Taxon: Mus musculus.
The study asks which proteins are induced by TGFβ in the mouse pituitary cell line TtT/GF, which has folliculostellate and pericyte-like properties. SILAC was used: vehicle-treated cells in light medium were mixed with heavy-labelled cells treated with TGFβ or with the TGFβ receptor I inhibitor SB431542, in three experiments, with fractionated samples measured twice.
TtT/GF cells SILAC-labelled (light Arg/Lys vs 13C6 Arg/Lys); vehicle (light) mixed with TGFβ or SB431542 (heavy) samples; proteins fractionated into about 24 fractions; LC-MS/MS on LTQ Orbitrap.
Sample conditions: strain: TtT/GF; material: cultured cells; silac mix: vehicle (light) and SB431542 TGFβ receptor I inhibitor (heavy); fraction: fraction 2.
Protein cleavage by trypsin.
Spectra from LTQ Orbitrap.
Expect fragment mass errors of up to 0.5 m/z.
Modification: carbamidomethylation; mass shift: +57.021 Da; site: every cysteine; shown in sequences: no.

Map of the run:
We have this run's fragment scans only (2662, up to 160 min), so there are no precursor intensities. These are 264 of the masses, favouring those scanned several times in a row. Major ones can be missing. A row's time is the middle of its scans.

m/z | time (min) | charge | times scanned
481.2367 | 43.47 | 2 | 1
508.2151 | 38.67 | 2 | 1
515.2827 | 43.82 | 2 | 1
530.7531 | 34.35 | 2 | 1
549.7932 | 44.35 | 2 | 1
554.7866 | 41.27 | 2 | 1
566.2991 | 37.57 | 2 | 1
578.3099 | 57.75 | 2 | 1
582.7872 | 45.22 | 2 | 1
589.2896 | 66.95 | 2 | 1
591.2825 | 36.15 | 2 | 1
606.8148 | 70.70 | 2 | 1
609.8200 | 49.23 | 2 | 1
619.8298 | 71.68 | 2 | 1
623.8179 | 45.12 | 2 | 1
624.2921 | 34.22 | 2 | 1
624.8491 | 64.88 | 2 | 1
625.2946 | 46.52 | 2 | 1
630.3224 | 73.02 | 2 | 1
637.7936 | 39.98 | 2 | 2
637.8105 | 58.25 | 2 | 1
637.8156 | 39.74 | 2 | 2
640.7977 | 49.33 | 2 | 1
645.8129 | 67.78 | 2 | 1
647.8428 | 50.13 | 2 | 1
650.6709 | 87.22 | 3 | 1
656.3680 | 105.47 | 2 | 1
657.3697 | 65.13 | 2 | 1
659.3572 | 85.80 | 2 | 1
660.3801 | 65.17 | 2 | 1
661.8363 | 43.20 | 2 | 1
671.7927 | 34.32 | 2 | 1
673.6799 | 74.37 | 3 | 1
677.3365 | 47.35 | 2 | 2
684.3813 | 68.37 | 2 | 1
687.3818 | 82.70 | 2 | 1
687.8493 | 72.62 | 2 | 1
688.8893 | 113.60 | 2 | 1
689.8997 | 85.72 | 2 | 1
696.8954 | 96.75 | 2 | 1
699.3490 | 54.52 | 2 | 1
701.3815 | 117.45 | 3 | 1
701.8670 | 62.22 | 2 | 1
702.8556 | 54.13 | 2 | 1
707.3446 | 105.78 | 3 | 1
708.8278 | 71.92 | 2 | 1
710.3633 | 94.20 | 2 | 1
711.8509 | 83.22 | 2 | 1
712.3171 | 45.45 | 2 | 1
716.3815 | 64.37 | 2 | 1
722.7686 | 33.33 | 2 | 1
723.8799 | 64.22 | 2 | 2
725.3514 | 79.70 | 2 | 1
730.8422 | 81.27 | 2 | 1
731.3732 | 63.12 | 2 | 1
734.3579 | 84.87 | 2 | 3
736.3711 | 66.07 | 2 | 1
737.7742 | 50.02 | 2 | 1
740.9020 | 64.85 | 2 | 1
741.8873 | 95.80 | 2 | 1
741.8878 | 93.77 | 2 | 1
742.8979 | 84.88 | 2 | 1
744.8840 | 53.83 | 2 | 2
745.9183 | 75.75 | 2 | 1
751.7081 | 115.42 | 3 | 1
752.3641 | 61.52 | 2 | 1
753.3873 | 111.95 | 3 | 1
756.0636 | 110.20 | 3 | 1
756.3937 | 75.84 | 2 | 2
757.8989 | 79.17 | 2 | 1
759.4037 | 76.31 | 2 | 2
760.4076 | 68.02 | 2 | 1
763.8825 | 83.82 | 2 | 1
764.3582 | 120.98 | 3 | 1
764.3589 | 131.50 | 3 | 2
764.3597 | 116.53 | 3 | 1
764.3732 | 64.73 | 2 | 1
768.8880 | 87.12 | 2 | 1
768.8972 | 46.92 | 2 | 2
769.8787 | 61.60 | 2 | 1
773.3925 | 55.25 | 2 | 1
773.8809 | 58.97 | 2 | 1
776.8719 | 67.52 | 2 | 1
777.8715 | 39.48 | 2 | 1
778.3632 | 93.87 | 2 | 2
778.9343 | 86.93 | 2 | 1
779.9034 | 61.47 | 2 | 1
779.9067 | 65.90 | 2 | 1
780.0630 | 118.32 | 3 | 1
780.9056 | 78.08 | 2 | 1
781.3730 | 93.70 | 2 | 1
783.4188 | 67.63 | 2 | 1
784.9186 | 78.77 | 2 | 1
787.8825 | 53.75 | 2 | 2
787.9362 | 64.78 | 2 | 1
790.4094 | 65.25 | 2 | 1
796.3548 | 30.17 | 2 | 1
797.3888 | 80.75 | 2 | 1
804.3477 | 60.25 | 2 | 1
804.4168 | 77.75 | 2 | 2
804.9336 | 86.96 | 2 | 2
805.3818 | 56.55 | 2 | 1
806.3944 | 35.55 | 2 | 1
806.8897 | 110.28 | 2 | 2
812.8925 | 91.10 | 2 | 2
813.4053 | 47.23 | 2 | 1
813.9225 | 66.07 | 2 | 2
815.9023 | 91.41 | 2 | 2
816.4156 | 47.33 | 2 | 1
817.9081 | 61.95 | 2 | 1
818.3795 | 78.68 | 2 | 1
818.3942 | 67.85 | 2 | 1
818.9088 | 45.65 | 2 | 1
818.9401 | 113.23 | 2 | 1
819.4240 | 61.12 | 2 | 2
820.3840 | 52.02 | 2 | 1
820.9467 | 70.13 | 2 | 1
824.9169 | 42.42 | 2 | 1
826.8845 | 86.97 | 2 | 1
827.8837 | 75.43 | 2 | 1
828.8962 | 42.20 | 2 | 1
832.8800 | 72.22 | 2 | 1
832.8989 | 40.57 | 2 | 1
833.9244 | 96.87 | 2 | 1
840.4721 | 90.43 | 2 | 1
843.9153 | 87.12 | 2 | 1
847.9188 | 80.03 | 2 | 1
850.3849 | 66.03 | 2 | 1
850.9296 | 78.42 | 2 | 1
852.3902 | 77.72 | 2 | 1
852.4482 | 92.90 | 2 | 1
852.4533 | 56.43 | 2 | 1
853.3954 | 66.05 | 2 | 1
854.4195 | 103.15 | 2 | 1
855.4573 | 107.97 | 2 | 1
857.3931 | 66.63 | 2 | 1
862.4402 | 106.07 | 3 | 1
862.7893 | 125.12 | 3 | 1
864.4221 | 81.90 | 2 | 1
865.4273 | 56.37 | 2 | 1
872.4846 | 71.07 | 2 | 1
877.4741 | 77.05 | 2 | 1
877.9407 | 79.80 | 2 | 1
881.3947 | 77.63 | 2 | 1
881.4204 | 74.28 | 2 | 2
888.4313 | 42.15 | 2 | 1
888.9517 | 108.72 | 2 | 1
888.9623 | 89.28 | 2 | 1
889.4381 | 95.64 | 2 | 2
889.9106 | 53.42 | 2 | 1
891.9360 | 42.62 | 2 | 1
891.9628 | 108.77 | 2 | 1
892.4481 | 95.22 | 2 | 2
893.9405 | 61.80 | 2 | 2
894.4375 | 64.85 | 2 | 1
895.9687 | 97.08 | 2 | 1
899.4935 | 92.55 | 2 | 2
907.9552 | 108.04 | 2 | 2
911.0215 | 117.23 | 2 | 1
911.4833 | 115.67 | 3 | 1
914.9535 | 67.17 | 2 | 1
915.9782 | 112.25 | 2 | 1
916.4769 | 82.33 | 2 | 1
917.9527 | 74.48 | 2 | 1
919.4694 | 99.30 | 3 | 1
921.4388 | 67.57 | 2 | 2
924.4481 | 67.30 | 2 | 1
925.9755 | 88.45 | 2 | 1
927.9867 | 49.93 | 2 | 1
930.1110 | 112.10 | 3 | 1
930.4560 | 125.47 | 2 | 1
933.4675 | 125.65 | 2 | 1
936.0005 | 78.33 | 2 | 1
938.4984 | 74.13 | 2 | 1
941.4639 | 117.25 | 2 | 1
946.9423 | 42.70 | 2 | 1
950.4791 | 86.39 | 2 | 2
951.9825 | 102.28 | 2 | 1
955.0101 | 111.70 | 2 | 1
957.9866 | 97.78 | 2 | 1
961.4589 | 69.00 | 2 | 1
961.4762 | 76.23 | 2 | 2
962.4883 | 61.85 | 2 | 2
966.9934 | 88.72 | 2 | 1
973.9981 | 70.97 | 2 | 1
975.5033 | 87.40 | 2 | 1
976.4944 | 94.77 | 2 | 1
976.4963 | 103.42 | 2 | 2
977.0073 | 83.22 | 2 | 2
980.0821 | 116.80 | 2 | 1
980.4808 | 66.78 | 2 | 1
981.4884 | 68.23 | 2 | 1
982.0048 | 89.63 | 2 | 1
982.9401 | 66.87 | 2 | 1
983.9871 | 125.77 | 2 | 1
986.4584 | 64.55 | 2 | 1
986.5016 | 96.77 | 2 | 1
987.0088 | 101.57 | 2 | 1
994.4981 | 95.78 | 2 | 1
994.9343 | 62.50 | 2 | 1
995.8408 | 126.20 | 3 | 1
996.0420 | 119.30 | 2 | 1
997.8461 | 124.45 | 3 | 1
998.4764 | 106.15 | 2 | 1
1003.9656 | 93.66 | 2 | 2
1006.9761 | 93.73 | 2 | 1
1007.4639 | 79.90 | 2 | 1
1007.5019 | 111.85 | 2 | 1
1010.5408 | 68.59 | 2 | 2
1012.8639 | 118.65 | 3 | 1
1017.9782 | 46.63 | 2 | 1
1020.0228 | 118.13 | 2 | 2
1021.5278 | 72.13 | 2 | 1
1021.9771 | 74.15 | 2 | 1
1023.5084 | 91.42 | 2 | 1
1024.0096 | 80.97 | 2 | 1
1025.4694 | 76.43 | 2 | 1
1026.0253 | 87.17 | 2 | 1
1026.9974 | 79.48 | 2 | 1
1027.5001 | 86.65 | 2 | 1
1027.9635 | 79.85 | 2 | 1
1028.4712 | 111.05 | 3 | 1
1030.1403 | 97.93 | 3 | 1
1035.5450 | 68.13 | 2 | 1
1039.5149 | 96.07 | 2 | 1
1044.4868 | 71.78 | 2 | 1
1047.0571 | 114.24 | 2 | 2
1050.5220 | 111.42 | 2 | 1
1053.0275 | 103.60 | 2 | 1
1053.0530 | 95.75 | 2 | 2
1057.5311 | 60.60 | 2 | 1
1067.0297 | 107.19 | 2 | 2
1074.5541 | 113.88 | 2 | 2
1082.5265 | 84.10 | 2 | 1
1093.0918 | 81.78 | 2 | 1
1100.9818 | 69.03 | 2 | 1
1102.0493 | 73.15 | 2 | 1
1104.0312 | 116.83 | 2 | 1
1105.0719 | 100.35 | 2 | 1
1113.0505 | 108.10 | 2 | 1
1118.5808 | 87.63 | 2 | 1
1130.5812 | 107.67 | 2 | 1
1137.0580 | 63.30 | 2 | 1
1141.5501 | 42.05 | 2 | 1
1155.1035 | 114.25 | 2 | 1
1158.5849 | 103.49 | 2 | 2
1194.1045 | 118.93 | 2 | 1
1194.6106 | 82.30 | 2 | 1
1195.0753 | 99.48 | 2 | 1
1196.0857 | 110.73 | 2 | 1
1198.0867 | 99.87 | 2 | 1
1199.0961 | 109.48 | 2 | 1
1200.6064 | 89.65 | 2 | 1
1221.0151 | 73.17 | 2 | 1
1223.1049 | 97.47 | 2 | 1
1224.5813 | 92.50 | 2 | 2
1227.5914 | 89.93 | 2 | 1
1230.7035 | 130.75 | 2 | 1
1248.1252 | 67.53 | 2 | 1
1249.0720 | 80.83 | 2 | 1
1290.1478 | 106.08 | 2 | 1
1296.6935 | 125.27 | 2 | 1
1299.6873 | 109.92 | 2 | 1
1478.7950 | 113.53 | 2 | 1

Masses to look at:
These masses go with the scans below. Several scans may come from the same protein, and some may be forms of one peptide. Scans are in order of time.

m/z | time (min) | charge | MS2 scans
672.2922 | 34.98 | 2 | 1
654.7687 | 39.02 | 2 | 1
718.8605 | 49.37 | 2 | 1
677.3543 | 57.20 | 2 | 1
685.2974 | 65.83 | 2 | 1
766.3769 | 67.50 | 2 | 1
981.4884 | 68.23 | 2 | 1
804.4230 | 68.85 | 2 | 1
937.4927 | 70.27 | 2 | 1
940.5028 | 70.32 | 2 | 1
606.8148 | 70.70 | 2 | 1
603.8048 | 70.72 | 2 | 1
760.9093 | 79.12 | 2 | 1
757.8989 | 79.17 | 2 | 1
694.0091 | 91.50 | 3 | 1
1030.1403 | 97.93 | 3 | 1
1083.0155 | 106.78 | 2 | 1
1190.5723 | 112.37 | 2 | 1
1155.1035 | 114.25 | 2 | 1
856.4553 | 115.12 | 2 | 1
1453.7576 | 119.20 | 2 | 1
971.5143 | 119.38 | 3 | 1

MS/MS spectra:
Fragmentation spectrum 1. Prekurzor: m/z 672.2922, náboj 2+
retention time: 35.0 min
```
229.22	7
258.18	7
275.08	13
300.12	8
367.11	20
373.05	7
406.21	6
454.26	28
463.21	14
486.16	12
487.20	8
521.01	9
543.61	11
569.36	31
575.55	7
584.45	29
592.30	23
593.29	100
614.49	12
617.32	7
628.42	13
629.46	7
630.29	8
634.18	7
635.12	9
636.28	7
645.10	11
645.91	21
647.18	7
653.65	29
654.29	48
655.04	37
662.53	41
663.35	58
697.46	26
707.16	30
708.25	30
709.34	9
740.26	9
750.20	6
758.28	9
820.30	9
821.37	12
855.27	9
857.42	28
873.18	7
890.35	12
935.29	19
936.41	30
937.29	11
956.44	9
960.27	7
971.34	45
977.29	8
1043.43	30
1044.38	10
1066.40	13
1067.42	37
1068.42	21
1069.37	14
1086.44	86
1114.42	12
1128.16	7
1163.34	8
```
Best candidate: SAVDNCQDSWR(+6.02)
Match confidence: very high, 99%
Source protein: 6-phosphogluconate dehydrogenase, decarboxylating (Pgd, Q9DCD0)
Marked peaks: b3 (258.18), y2 (367.11), b4 (373.05), y3 (454.26), y7++ (486.16), y4 (569.36), y9++ (593.29), b6-NH3 (630.29), b6 (647.18), precursor-H2O++ (663.35), y5 (697.46), b7-NH3 (758.28), y6 (857.42), b8-NH3 (873.18), b8 (890.35), b9-NH3 (960.27), y7 (971.34), b9 (977.29), y8 (1086.44), b10 (1163.34)

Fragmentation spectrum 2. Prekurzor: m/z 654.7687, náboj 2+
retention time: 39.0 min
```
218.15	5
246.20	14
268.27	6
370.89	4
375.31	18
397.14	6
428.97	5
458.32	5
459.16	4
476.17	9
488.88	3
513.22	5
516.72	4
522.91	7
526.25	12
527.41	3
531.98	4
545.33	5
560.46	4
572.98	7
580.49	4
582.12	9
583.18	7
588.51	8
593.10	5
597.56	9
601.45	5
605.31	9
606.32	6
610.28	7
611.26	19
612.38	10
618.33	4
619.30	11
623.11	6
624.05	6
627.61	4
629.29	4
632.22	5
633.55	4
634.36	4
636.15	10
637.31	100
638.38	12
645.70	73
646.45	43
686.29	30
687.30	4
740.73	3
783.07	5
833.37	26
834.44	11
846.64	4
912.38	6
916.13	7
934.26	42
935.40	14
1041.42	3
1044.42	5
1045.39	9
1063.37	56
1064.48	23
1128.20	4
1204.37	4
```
Best candidate: NMETFCEESR(+6.02)
Match confidence: very high, 99%
Source protein: Leucine--tRNA ligase, cytoplasmic (Lars1, Q8BMJ2)
Marked peaks: a2 (218.15), b2 (246.20), y2 (268.27), b3 (375.31), y3 (397.14), b4 (476.17), y4 (526.25), y4 isotope (527.41), b5-H2O (605.31), b5 (623.11), precursor-H2O++ (645.70), y5 (686.29), y5 isotope (687.30), y6 (833.37), y6 isotope (834.44), b7 (912.38), y7 (934.26), y7 isotope (935.40), b8 (1041.42), y8-H2O (1045.39), y8 (1063.37), y8 isotope (1064.48)

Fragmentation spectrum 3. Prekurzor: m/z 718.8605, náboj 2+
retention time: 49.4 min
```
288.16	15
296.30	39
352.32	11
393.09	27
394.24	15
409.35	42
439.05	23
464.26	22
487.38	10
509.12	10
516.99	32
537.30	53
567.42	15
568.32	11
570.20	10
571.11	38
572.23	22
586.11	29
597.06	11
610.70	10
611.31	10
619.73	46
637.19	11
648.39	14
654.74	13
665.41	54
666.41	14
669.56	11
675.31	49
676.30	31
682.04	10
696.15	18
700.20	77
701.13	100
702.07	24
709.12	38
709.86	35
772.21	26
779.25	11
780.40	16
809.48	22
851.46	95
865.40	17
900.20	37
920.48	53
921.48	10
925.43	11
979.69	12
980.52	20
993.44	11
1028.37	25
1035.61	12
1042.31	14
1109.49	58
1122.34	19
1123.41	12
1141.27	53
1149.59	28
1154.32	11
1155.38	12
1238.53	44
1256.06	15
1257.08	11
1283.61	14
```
Best candidate: VVEEEWQQIDR(+6.02)
Match confidence: very high, 99%
Source protein: Lamina-associated polypeptide 2, isoforms alpha/zeta (Tmpo, Q61033)
Marked peaks: y2 (296.30), y3 (409.35), b4-H2O (439.05), y4 (537.30), b5 (586.11), y9++ (619.73), y5-NH3 (648.39), y5 (665.41), y5 isotope (666.41), y10++ (669.56), precursor-H2O++ (709.86), b6 (772.21), y6 (851.46), b7 (900.20), y7 (980.52), b8 (1028.37), y8 (1109.49), b9 (1141.27), y9 (1238.53)

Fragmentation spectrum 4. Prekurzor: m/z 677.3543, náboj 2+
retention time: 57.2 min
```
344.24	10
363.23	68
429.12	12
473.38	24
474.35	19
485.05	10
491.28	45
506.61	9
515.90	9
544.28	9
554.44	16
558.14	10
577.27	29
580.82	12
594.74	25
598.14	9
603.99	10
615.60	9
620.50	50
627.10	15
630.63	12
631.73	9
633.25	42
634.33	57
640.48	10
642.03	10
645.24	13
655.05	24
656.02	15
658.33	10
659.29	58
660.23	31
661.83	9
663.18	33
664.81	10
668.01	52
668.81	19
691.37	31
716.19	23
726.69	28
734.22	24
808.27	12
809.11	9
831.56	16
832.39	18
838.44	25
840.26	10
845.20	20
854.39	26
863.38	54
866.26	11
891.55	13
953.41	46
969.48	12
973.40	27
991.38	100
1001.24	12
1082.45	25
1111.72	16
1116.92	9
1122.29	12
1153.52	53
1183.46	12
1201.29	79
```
Best candidate: SLAEDFAEQPIK(+6.02)
Match confidence: very high, 99%
Source protein: Hypoxia up-regulated protein 1 (Hyou1, Q9JKR6)
Marked peaks: y3 (363.23), y4 (491.28), y10++ (577.27), y5 (620.50), y11++ (634.33), b6-H2O (645.24), b6 (663.18), precursor-H2O++ (668.01), y6 (691.37), b7-H2O (716.19), b7 (734.22), y7 (838.44), b8 (863.38), y8 (953.41), b9-H2O (973.40), b9 (991.38), y9 (1082.45), y10 (1153.52), b11-H2O (1183.46)

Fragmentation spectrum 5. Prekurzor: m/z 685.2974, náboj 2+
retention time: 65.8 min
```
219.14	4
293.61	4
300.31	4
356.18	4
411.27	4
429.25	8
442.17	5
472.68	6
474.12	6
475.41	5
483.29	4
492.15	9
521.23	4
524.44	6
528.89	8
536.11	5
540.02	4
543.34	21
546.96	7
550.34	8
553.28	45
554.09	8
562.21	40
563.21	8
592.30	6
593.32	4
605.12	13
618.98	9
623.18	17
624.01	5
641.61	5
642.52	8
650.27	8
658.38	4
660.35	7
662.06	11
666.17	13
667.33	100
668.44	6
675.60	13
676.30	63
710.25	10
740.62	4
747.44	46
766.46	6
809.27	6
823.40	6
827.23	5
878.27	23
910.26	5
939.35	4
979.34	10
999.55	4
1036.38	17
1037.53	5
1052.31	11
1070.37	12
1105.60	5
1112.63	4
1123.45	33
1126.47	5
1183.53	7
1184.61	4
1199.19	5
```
Best candidate: DMSGTMGFNEFK(+6.02)
Match confidence: very high, 99%
Source protein: Sorcin (Sri, Q6P069)
Marked peaks: a2 (219.14), y2 (300.31), y3-H2O (411.27), y3 (429.25), b5-H2O (474.12), b5 (492.15), y4 (543.34), y10-H2O++ (553.28), y10++ (562.21), b6-H2O (605.12), y11-H2O++ (618.98), b6 (623.18), b6 isotope (624.01), b7-H2O (662.06), precursor-H2O++ (676.30), y6 (747.44), b8-H2O (809.27), b8 (827.23), y7 (878.27), y8 (979.34), y9 (1036.38), y9 isotope (1037.53), b10-H2O (1052.31), b10 (1070.37), y10-H2O (1105.60), y10 (1123.45)

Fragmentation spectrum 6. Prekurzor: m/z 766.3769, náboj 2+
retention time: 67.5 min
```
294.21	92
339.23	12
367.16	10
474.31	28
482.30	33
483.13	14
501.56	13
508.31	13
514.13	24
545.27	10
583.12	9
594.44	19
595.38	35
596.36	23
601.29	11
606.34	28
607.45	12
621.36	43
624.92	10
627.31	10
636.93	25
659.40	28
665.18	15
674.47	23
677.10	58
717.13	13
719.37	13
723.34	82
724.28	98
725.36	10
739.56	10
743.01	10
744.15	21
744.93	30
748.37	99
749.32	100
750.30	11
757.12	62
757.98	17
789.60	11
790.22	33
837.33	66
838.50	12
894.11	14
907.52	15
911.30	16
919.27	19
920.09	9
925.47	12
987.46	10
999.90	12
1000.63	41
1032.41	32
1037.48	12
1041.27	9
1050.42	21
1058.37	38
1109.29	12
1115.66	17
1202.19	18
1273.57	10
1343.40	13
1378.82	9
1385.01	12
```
Best candidate: EEASDYLELDTIK(+6.02)
Match confidence: very high, 99%
Source protein: Endoplasmin (Hsp90b1, P08113)
Marked peaks: y3 (367.16), y4 (482.30), y4 isotope (483.13), b5-H2O (514.13), y5 (595.38), y6 (724.28), y6 isotope (725.36), precursor-H2O++ (757.12), b7-H2O (790.22), y7 (837.33), y7 isotope (838.50), b8-H2O (919.27), b8-H2O isotope (920.09), y8 (1000.63), b9-H2O (1032.41), b9 (1050.42), y9 (1115.66), y11 (1273.57)

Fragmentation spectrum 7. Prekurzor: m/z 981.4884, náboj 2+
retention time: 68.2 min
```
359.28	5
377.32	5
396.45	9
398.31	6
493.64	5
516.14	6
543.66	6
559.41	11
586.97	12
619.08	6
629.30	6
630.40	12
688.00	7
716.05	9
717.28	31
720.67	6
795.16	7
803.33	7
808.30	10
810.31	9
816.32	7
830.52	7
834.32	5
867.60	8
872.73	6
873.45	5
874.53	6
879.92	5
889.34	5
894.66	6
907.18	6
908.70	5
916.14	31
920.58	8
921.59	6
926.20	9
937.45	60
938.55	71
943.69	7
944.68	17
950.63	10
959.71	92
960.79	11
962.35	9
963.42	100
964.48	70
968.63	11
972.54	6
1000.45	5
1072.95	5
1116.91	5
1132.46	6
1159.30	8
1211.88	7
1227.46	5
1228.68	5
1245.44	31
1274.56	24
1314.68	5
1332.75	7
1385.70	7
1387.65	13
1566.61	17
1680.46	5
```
Best candidate: LAQDFLDSQNLSAYNTR(+6.02)
Match confidence: very high, 99%
Source protein: Dipeptidyl peptidase 3 (Dpp3, Q99KK7)
Marked peaks: y3 (396.45), y4 (559.41), y5 (630.40), y6 (717.28), b7 (803.33), y7 (830.52), b8-NH3 (873.45), y15++ (889.34), y16-H2O++ (916.14), y8 (944.68), precursor-H2O++ (972.54), b9-H2O (1000.45), b10 (1132.46), b11-H2O (1227.46), b11 (1245.44), y11 (1274.56), b12-H2O (1314.68), b12 (1332.75), b13-H2O (1385.70), y12 (1387.65), b14 (1566.61)

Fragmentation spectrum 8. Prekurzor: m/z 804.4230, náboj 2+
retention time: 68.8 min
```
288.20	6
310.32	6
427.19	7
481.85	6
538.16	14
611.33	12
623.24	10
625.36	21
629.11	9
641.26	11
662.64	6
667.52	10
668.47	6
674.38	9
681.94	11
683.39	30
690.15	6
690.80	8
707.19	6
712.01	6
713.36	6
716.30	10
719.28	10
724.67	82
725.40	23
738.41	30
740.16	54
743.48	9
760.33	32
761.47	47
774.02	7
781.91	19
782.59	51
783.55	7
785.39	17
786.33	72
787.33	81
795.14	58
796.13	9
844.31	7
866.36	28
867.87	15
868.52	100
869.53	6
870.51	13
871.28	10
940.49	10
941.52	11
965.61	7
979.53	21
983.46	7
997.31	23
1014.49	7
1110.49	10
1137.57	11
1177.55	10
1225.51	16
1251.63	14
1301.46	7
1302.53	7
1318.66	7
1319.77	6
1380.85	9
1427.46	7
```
Best candidate: NLENGTLQLSDLER(+6.02)
Match confidence: very high, 99%
Source protein: Serine/threonine-protein kinase 24 (Stk24, Q99KH8)
Marked peaks: y2 (310.32), y4 (538.16), b6-H2O (611.33), y5 (625.36), b6 (629.11), y12-H2O++ (681.94), y12++ (690.80), b7-NH3 (725.40), y6 (738.41), precursor-H2O++ (795.14), y7 (866.36), b8 (870.51), b9-H2O (965.61), y8 (979.53), b9 (983.46), y10 (1137.57), y11 (1251.63), y12 (1380.85), b13 (1427.46)

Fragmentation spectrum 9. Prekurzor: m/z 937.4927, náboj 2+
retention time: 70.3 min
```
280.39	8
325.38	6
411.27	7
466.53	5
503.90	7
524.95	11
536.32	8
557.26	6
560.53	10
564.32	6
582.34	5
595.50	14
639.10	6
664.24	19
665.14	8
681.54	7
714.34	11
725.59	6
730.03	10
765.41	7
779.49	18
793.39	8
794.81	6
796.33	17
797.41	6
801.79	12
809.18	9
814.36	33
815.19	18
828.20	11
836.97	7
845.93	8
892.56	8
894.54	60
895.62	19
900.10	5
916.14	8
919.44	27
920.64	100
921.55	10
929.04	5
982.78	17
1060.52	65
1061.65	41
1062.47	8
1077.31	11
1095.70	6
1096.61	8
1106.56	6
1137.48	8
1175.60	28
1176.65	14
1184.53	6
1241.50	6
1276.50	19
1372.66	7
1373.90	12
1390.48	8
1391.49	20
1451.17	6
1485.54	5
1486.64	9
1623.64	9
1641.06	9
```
Best candidate: LASVLNTDPALDSELTSK
Match confidence: very high, 99%
Source protein: Dipeptidyl peptidase 3 (Dpp3, Q99KK7)
Marked peaks: y12++ (639.10), y6 (664.24), y6 isotope (665.14), b7-H2O (681.54), y7 (779.49), b8-H2O (796.33), y15++ (801.79), b8 (814.36), b8 isotope (815.19), y8 (892.56), b9-NH3 (894.54), b9-NH3 isotope (895.62), y10 (1060.52), y10 isotope (1061.65), b11 (1095.70), y11 (1175.60), y11 isotope (1176.65), y12 (1276.50), y13-H2O (1372.66), y13 (1390.48), y14-NH3 (1486.64), b16-NH3 (1623.64)

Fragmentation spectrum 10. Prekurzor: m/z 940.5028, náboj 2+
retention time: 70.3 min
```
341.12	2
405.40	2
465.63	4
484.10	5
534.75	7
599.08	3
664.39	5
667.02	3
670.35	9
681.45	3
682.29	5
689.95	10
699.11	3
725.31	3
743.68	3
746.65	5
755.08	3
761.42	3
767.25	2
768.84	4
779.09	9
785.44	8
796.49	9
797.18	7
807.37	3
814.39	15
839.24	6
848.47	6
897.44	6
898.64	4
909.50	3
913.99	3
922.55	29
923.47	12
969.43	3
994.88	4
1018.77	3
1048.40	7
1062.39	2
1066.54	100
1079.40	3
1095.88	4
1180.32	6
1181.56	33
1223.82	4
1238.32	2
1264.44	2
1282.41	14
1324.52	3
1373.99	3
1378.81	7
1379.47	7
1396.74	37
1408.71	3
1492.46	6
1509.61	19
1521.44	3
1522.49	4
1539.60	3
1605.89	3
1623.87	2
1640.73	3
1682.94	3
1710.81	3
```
Against scan 9, the neutral mass is about 6.02 Da heavier. The peaks in common include that scan's b8. Shifted by that mass: that scan's y6 to 670.35, y7 to 785.44, y10 to 1066.54, y11 to 1181.56, y13 to 1396.74.
Best candidate: LASVLNTDPALDSELTSK(+6.02)
Match confidence: very high, 99%
Source protein: Dipeptidyl peptidase 3 (Dpp3, Q99KK7)
Marked peaks: y3 (341.12), y6 (670.35), b7-H2O (681.45), b7-NH3 (682.29), y13-H2O++ (689.95), y7 (785.44), b8-H2O or y15-NH3++ (796.49), b8 (814.39), y16++ (848.47), y9 (969.43), y10 (1066.54), y11 (1181.56), y13 (1396.74), b14-H2O (1408.71), y14 (1509.61), b16-NH3 (1623.87), b16 (1640.73), b17-NH3 (1710.81)

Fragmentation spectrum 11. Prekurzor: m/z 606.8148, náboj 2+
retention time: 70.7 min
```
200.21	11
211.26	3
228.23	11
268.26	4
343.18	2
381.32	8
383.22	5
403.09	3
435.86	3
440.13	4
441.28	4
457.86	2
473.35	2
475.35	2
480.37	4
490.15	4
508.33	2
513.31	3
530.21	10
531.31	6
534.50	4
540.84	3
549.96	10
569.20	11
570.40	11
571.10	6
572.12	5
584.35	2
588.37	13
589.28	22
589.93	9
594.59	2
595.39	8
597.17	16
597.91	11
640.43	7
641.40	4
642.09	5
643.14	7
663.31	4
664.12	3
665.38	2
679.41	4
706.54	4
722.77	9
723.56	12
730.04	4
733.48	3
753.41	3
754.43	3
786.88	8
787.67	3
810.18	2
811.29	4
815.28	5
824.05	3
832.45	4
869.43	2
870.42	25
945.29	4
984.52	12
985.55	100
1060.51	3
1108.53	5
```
Best candidate: NLDFQDVLDK(+6.02)
Match confidence: very high, 99%
Source protein: RNA-splicing ligase RtcB homolog (Rtcb, Q99LF4)
Marked peaks: a2 (200.21), b2-NH3 (211.26), b2 (228.23), y2 (268.26), b3 (343.18), y3 (381.32), y7++ (435.86), b4-NH3 (473.35), y4 (480.37), y9++ (549.96), y5 (595.39), precursor-H2O++ (597.91), y6 (723.56), b6 (733.48), b7 (832.45), y7 (870.42), y8 (985.55), b9 (1060.51)

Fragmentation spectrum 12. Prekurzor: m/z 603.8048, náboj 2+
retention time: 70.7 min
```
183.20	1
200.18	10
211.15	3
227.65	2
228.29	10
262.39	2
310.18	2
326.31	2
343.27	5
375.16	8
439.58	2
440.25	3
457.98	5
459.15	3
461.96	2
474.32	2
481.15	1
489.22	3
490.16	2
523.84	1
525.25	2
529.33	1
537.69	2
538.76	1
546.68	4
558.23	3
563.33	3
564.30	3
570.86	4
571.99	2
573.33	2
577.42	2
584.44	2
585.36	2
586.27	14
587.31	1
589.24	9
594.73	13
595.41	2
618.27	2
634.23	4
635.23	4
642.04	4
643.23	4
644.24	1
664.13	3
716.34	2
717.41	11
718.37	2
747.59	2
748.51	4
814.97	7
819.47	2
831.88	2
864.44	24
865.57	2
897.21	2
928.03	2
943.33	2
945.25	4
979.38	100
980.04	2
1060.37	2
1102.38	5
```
Against scan 11, this peptide measures about 6.02 Da lighter. Recurring here: scan 11's b2, b3 and b9. Moved by the same mass: that scan's y3 to 375.16, y4 to 474.32, y5 to 589.24, y6 to 717.41, y7 to 864.44.
Best candidate: NLDFQDVLDK
Match confidence: very high, 99%
Source protein: RNA-splicing ligase RtcB homolog (Rtcb, Q99LF4)
Marked peaks: a2 (200.18), b2-NH3 (211.15), b2 (228.29), b3 (343.27), y3 (375.16), y4 (474.32), y5 (589.24), precursor-H2O++ (594.73), b5 (618.27), b6-NH3 (716.34), y6 (717.41), y6 isotope (718.37), y7 (864.44), y7 isotope (865.57), b8 (945.25), y8 (979.38), b9 (1060.37)

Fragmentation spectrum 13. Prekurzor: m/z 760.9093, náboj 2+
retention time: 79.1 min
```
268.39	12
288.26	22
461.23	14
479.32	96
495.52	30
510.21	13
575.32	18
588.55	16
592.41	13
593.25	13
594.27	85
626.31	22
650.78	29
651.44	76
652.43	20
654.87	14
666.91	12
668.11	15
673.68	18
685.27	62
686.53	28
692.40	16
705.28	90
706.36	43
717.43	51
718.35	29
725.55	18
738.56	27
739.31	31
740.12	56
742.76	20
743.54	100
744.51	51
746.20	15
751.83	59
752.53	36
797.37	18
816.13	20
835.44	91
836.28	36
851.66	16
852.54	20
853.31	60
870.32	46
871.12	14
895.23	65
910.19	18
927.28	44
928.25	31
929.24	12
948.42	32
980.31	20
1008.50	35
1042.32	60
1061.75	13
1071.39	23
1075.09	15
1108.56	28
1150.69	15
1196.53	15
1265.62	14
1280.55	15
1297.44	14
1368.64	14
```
Best candidate: GDINLLMLGDPGTAK(+6.02)
Match confidence: very high, 99%
Source protein: DNA replication licensing factor MCM5 (Mcm5, P49718)
Marked peaks: y5-H2O (461.23), y5 (479.32), y6 (594.27), b6 (626.31), y7 (651.44), y7 isotope (652.43), b7-H2O (739.31), precursor-H2O++ (751.83), b8 (870.32), b8 isotope (871.12), y9 (895.23), b9 (927.28), b9 isotope (928.25), y10 (1008.50), b10 (1042.32), b12 (1196.53), b13-NH3 (1280.55), b13 (1297.44), b14 (1368.64)

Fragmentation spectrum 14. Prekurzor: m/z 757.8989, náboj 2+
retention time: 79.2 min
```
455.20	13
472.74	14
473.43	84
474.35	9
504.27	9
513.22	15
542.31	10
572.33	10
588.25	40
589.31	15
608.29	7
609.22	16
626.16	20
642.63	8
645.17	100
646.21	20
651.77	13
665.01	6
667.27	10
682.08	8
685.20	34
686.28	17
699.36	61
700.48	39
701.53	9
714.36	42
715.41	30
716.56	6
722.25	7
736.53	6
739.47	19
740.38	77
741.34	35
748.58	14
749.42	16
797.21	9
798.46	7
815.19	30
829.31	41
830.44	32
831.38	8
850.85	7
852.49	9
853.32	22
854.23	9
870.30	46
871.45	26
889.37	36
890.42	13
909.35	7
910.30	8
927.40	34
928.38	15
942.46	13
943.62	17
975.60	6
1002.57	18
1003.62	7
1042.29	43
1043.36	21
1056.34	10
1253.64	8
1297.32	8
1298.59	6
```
Relative to scan 13, this peptide measures about 6.02 Da lighter. Recurring here: that scan's b6, b8, b9 and b10. Moved by the same mass: scan 13's y5 to 473.43, y6 to 588.25, y7 to 645.17, y9 to 889.37, y10 to 1002.57.
Best candidate: GDINLLMLGDPGTAK
Match confidence: high, 90%
Source protein: DNA replication licensing factor MCM5 (Mcm5, P49718)
Marked peaks: y5-H2O (455.20), y5 (473.43), y5 isotope (474.35), b5 (513.22), y6 (588.25), y6 isotope (589.31), b6-H2O (608.29), b6-NH3 (609.22), b6 (626.16), y7 (645.17), y7 isotope (646.21), b8-H2O (852.49), b8-NH3 (853.32), b8-NH3 isotope (854.23), b8 (870.30), b8 isotope (871.45), y9 (889.37), y9 isotope (890.42), b9-H2O (909.35), b9-NH3 (910.30), b9 (927.40), b9 isotope (928.38), y10 (1002.57), y10 isotope (1003.62), b10 (1042.29), b10 isotope (1043.36)

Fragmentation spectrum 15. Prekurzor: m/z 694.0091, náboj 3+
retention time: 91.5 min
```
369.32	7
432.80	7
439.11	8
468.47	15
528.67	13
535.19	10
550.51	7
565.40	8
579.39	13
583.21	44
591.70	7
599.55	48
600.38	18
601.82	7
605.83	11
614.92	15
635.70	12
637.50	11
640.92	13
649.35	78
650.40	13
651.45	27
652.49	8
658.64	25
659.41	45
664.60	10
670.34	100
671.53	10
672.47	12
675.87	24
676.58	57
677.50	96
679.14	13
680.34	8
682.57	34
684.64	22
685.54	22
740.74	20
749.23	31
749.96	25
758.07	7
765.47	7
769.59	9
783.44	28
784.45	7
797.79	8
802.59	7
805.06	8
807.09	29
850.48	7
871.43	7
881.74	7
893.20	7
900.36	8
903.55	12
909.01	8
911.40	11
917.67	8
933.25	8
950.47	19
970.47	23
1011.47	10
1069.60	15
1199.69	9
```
Best candidate: VFEDHENVVEVLSDWTR(+6.02)
Match confidence: very high, 99%
Source protein: Amyloid beta A4 precursor protein-binding family B member 1-interacting protein (Apbb1ip, Q8R5A3)
Marked peaks: b9++ (535.19), y4 (583.21), b10++ (599.55), y10++ (605.83), b11++ (649.35), y5 (670.34), y5 isotope (671.53), b13++ (749.23), y6-H2O (765.47), y6 (783.44), y6 isotope (784.45), b14++ (807.09), b7 (871.43), y15++ (917.67), b16++ (950.47), b8 (970.47), y8 (1011.47), b9 (1069.60)

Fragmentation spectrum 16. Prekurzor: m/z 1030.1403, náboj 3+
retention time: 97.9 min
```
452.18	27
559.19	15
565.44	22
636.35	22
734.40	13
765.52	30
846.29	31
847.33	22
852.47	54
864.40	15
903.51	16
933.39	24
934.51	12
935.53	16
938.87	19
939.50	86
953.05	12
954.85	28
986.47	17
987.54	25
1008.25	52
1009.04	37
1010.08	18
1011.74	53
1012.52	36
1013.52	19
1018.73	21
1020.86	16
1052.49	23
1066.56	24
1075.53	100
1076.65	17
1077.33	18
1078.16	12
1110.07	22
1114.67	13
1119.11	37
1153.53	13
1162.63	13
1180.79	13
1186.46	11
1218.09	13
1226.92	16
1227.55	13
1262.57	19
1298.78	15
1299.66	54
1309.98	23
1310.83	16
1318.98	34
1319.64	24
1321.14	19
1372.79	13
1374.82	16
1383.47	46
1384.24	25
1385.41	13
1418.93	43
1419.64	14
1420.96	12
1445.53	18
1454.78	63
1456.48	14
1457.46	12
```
Best candidate: VDEFPLCGHMVSDEYEQLSSEALEAAR(+6.02)
Match confidence: very high, 99%
Source protein: Large ribosomal subunit protein uL16 (Rpl10, Q6ZWV3) (or a close relative)
Marked peaks: y4 (452.18), y5 (565.44), y6 (636.35), y7 (765.52), y8 (852.47), y9 (939.50), b16++ (954.85), y10 (1052.49), b18-H2O++ (1066.56), b18++ (1075.53), b19-H2O++ (1110.07), y20++ (1114.67), b19++ (1119.11), b20-H2O++ (1153.53), b20++ or y11-H2O (1162.63), y11 (1180.79), b10 (1186.46), b21-H2O++ (1218.09), b21++ (1226.92), b22++ (1262.57), y23++ (1299.66), b23++ (1318.98), b24-H2O++ (1374.82), b24++ (1383.47), b25++ (1418.93), b26++ (1454.78)

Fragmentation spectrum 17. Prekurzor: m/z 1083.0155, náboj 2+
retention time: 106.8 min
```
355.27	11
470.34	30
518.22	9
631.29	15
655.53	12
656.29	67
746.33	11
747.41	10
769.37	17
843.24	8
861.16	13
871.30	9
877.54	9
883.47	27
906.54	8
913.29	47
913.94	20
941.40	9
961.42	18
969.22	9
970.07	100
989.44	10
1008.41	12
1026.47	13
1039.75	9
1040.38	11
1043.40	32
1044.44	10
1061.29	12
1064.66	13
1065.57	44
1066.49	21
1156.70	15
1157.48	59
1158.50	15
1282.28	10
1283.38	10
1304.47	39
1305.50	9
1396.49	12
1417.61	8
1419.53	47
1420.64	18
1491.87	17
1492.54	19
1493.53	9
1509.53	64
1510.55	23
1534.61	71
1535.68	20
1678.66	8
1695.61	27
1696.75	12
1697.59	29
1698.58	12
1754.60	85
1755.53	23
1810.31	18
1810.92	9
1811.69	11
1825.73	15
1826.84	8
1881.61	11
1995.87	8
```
Best candidate: LLLAGYDDFNCNIWDAMK(+6.02)
Match confidence: very high, 99%
Source protein: Guanine nucleotide-binding protein G(I)/G(S)/G(T) subunit beta-2 (Gnb2, P62880)
Marked peaks: y3 (355.27), y4 (470.34), b6 (631.29), y5 (656.29), b7 (746.33), y6 (769.37), b8-H2O (843.24), y7 (883.47), y15++ (913.29), y16++ (970.07), b9 (1008.41), y17++ or y8-NH3 (1026.47), y8 (1043.40), y8 isotope (1044.44), y9 (1157.48), y9 isotope (1158.50), y10 (1304.47), y10 isotope (1305.50), b12 (1396.49), y11 (1419.53), y11 isotope (1420.64), b13-NH3 (1492.54), b13-NH3 isotope (1493.53), b13 (1509.53), b13 isotope (1510.55), y12 (1534.61), y12 isotope (1535.68), b14-NH3 (1678.66), b14 (1695.61), b14 isotope (1696.75), y13 (1697.59), y13 isotope (1698.58), y14 (1754.60), y14 isotope (1755.53), y15 (1825.73), y15 isotope (1826.84), b17-NH3 (1995.87)

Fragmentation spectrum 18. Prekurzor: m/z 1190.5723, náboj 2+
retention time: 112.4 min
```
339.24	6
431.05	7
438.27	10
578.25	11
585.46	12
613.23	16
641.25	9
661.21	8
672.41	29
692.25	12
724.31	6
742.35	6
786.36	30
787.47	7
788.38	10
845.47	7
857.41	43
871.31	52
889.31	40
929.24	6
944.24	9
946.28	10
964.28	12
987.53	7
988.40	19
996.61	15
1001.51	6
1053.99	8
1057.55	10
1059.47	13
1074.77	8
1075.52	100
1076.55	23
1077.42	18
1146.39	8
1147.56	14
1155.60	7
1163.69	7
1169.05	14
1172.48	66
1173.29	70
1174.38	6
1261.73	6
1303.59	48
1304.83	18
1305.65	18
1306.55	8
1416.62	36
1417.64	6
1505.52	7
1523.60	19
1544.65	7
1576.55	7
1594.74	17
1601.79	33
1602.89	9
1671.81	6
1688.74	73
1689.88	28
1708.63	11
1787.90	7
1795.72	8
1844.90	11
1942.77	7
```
Best candidate: LCDFGVSGQLIDSMANSFVGTR(+6.02)
Match confidence: very high, 99%
Source protein: Dual specificity mitogen-activated protein kinase kinase 1 (Map2k1, P31938) (or a close relative)
Marked peaks: y3 (339.24), y4 (438.27), y5 (585.46), y6 (672.41), b6 (692.25), y7 (786.36), y7 isotope (787.47), y8 (857.41), b9-H2O (946.28), b9 (964.28), y19-H2O++ (987.53), y9 (988.40), y19++ (996.61), y20++ (1053.99), y10-H2O (1057.55), b10-H2O (1059.47), y10 (1075.52), y10 isotope (1076.55), b10 (1077.42), b11-H2O (1172.48), y12 (1303.59), y13 (1416.62), y13 isotope (1417.64), b14-H2O (1505.52), b14 (1523.60), y14 (1544.65), b15-H2O (1576.55), b15 (1594.74), y15 (1601.79), y15 isotope (1602.89), y16-NH3 (1671.81), y16 (1688.74), y16 isotope (1689.88), b16 (1708.63), y17 (1787.90), b17 (1795.72), y18 (1844.90), b18 (1942.77)

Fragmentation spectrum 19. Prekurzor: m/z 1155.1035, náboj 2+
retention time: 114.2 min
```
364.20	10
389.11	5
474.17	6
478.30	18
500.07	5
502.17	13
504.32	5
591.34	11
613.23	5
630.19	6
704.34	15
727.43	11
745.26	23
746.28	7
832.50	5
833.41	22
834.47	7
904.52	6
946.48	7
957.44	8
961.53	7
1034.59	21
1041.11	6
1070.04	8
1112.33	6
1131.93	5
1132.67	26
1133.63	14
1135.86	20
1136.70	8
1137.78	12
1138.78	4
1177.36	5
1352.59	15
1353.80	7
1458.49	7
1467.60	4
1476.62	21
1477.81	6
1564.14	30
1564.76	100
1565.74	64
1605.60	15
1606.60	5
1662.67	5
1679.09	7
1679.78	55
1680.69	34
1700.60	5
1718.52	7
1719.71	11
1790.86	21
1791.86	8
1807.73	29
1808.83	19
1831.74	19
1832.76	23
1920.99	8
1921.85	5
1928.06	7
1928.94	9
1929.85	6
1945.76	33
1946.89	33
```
Best candidate: GLAFIQDPDGYWIEILNPNK(+6.02)
Match confidence: very high, 99%
Source protein: Lactoylglutathione lyase (Glo1, Q9CPU0)
Marked peaks: y3 (364.20), b4 (389.11), a5 (474.17), y4 (478.30), b5 (502.17), y5 (591.34), b6-NH3 (613.23), b6 (630.19), y6 (704.34), b7-H2O (727.43), b7 (745.26), b7 isotope (746.28), y7 (833.41), y7 isotope (834.47), y15++ (904.52), y8 (946.48), b9 (957.44), y17++ (1034.59), y18++ (1070.04), y9 (1132.67), y9 isotope (1133.63), b11 (1177.36), y11 (1352.59), b13-H2O (1458.49), y12 (1467.60), b13 (1476.62), b13 isotope (1477.81), y13 (1564.76), y13 isotope (1565.74), b14 (1605.60), b14 isotope (1606.60), y14-NH3 (1662.67), y14 (1679.78), y14 isotope (1680.69), b15-H2O (1700.60), b15 (1718.52), y15-NH3 (1790.86), y15-NH3 isotope (1791.86), y15 (1807.73), y15 isotope (1808.83), b16 (1831.74), b16 isotope (1832.76), y16 (1920.99), y16 isotope (1921.85), b17-NH3 (1928.94), b17-NH3 isotope (1929.85), b17 (1945.76), b17 isotope (1946.89)

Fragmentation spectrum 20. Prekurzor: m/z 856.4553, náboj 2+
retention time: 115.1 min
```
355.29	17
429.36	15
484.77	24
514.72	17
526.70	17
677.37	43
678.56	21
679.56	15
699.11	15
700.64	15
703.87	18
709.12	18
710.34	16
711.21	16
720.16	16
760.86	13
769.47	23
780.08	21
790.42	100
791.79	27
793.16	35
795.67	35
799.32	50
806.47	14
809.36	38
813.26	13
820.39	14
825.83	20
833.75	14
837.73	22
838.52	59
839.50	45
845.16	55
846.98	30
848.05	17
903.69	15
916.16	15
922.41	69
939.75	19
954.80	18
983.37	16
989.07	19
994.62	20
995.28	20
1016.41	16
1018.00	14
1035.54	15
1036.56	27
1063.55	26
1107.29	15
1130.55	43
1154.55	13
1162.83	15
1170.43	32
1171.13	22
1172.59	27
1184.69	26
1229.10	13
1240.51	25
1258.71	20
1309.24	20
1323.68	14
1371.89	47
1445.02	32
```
Best candidate: NPELQNLLLDDFFK(+6.02)
Match confidence: very high, 99%
Source protein: 6-phosphogluconate dehydrogenase, decarboxylating (Pgd, Q9DCD0)
Marked peaks: y3-H2O (429.36), y5 (677.37), y5 isotope (678.56), y6 (790.42), y13++ (799.32), b7 (809.36), precursor-H2O++ (846.98), y7 (903.69), b8 (922.41), y8 (1016.41), b9 (1035.54), y9 (1130.55), y10 (1258.71), y11 (1371.89)

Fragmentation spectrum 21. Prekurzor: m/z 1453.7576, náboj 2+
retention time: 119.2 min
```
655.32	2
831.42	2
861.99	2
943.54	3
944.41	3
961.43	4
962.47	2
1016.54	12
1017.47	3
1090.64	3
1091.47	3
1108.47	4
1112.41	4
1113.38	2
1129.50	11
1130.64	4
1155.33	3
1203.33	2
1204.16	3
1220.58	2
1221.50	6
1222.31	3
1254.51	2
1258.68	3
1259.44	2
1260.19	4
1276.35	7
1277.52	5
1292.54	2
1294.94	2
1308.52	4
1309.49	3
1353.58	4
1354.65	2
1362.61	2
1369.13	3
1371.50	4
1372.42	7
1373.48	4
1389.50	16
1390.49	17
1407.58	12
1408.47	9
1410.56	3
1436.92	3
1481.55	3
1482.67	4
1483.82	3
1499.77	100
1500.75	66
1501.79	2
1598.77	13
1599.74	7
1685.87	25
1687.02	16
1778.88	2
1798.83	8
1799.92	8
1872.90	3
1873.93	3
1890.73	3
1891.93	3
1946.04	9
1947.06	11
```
Best candidate: GLYGINEDVFLSVPCILGQNGISDVVK
Match confidence: high, 90%
Source protein: L-lactate dehydrogenase A chain (Ldha, P06151)
Marked peaks: y8 (831.42), b9-H2O (943.54), b9 (961.43), b9 isotope (962.47), y10 (1016.54), y10 isotope (1017.47), b10-H2O (1090.64), b10-NH3 (1091.47), b10 (1108.47), y11 (1129.50), y11 isotope (1130.64), b11 (1221.50), b11 isotope (1222.31), y23++ (1258.68), b12 (1308.52), b12 isotope (1309.49), b13-H2O (1389.50), b13-NH3 (1390.49), b13 (1407.58), b13 isotope (1408.47), y14-NH3 (1482.67), y14-NH3 isotope (1483.82), y14 (1499.77), y14 isotope (1500.75), y15 (1598.77), y15 isotope (1599.74), y16 (1685.87), y16 isotope (1687.02), y17 (1798.83), y17 isotope (1799.92), b17-H2O (1872.90), b17 (1890.73), b17 isotope (1891.93), y18 (1946.04), y18 isotope (1947.06)

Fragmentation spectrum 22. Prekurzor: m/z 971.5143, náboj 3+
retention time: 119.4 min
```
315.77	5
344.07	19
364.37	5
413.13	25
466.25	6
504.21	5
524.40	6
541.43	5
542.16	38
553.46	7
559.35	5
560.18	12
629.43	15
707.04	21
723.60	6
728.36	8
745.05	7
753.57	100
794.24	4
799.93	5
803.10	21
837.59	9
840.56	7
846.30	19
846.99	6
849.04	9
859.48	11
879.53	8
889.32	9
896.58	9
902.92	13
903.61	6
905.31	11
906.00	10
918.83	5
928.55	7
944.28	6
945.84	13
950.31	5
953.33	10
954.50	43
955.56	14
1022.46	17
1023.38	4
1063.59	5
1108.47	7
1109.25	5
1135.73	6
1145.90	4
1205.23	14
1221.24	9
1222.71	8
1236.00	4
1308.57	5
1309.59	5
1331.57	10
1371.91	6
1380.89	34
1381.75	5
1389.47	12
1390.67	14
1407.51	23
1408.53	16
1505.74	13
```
Against scan 21, the neutral mass is about 6.02 Da heavier. Recurring here: scan 21's b10, b12 and b13. Moved by the same mass: scan 21's y10 to 1022.46, y14 to 1505.74.
Best candidate: GLYGINEDVFLSVPCILGQNGISDVVK(+6.02)
Match confidence: very high, 99%
Source protein: L-lactate dehydrogenase A chain (Ldha, P06151)
Marked peaks: y4 (466.25), b5 (504.21), y14++ (753.57), y15++ (803.10), y8 or y16-H2O++ (837.59), y16++ (846.30), b16++ (889.32), y17++ (902.92), b9-NH3 (944.28), b17++ (945.84), y10 (1022.46), y10 isotope (1023.38), b10 (1108.47), y22++ (1205.23), b12 (1308.57), b12 isotope (1309.59), b25++ (1331.57), b26++ (1380.89), y13-H2O or b13-NH3 (1390.67), b13 (1407.51), y14 (1505.74)

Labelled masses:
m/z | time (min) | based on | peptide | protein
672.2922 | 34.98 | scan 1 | SAVDNCQDSWR(+6.02) | Pgd
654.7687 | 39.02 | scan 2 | NMETFCEESR(+6.02) | Lars1
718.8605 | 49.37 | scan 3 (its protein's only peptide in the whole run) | VVEEEWQQIDR(+6.02) | Tmpo (rests on one peptide)
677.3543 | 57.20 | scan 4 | SLAEDFAEQPIK(+6.02) | Hyou1
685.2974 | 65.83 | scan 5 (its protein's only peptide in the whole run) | DMSGTMGFNEFK(+6.02) | Sri (rests on one peptide)
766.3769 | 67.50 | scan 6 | EEASDYLELDTIK(+6.02) | Hsp90b1
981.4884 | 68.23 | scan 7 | LAQDFLDSQNLSAYNTR(+6.02) | Dpp3
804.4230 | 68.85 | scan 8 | NLENGTLQLSDLER(+6.02) | Stk24
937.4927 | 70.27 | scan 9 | LASVLNTDPALDSELTSK | Dpp3
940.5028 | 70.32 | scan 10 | LASVLNTDPALDSELTSK(+6.02) | Dpp3
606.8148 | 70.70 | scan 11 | NLDFQDVLDK(+6.02) | Rtcb
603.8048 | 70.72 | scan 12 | NLDFQDVLDK | Rtcb
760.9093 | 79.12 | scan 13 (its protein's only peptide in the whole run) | GDINLLMLGDPGTAK(+6.02) | Mcm5 (rests on one peptide)
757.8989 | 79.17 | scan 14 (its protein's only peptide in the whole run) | GDINLLMLGDPGTAK | Mcm5 (rests on one peptide)
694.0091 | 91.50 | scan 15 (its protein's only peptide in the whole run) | VFEDHENVVEVLSDWTR(+6.02) | Apbb1ip (rests on one peptide)
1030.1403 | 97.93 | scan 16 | VDEFPLCGHMVSDEYEQLSSEALEAAR(+6.02) | Rpl10 (or a close relative)
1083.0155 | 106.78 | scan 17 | LLLAGYDDFNCNIWDAMK(+6.02) | Gnb2
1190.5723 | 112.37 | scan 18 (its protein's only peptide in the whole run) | LCDFGVSGQLIDSMANSFVGTR(+6.02) | Map2k1 (or a close relative) (rests on one peptide)
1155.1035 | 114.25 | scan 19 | GLAFIQDPDGYWIEILNPNK(+6.02) | Glo1
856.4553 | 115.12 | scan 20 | NPELQNLLLDDFFK(+6.02) | Pgd
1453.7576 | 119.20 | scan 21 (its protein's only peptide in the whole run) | GLYGINEDVFLSVPCILGQNGISDVVK | Ldha (rests on one peptide)
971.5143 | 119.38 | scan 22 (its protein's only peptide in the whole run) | GLYGINEDVFLSVPCILGQNGISDVVK(+6.02) | Ldha (rests on one peptide)

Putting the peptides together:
- Scans 1 and 20: 2 peptides of 6-phosphogluconate dehydrogenase, decarboxylating (Pgd, Q9DCD0). These scans cover residues 383-407 of its 483 residues.
- Scans 7, 9 and 10: 2 peptides of Dipeptidyl peptidase 3 (Dpp3, Q99KK7). These scans cover residues 183-199 and 216-233 of its 738 residues.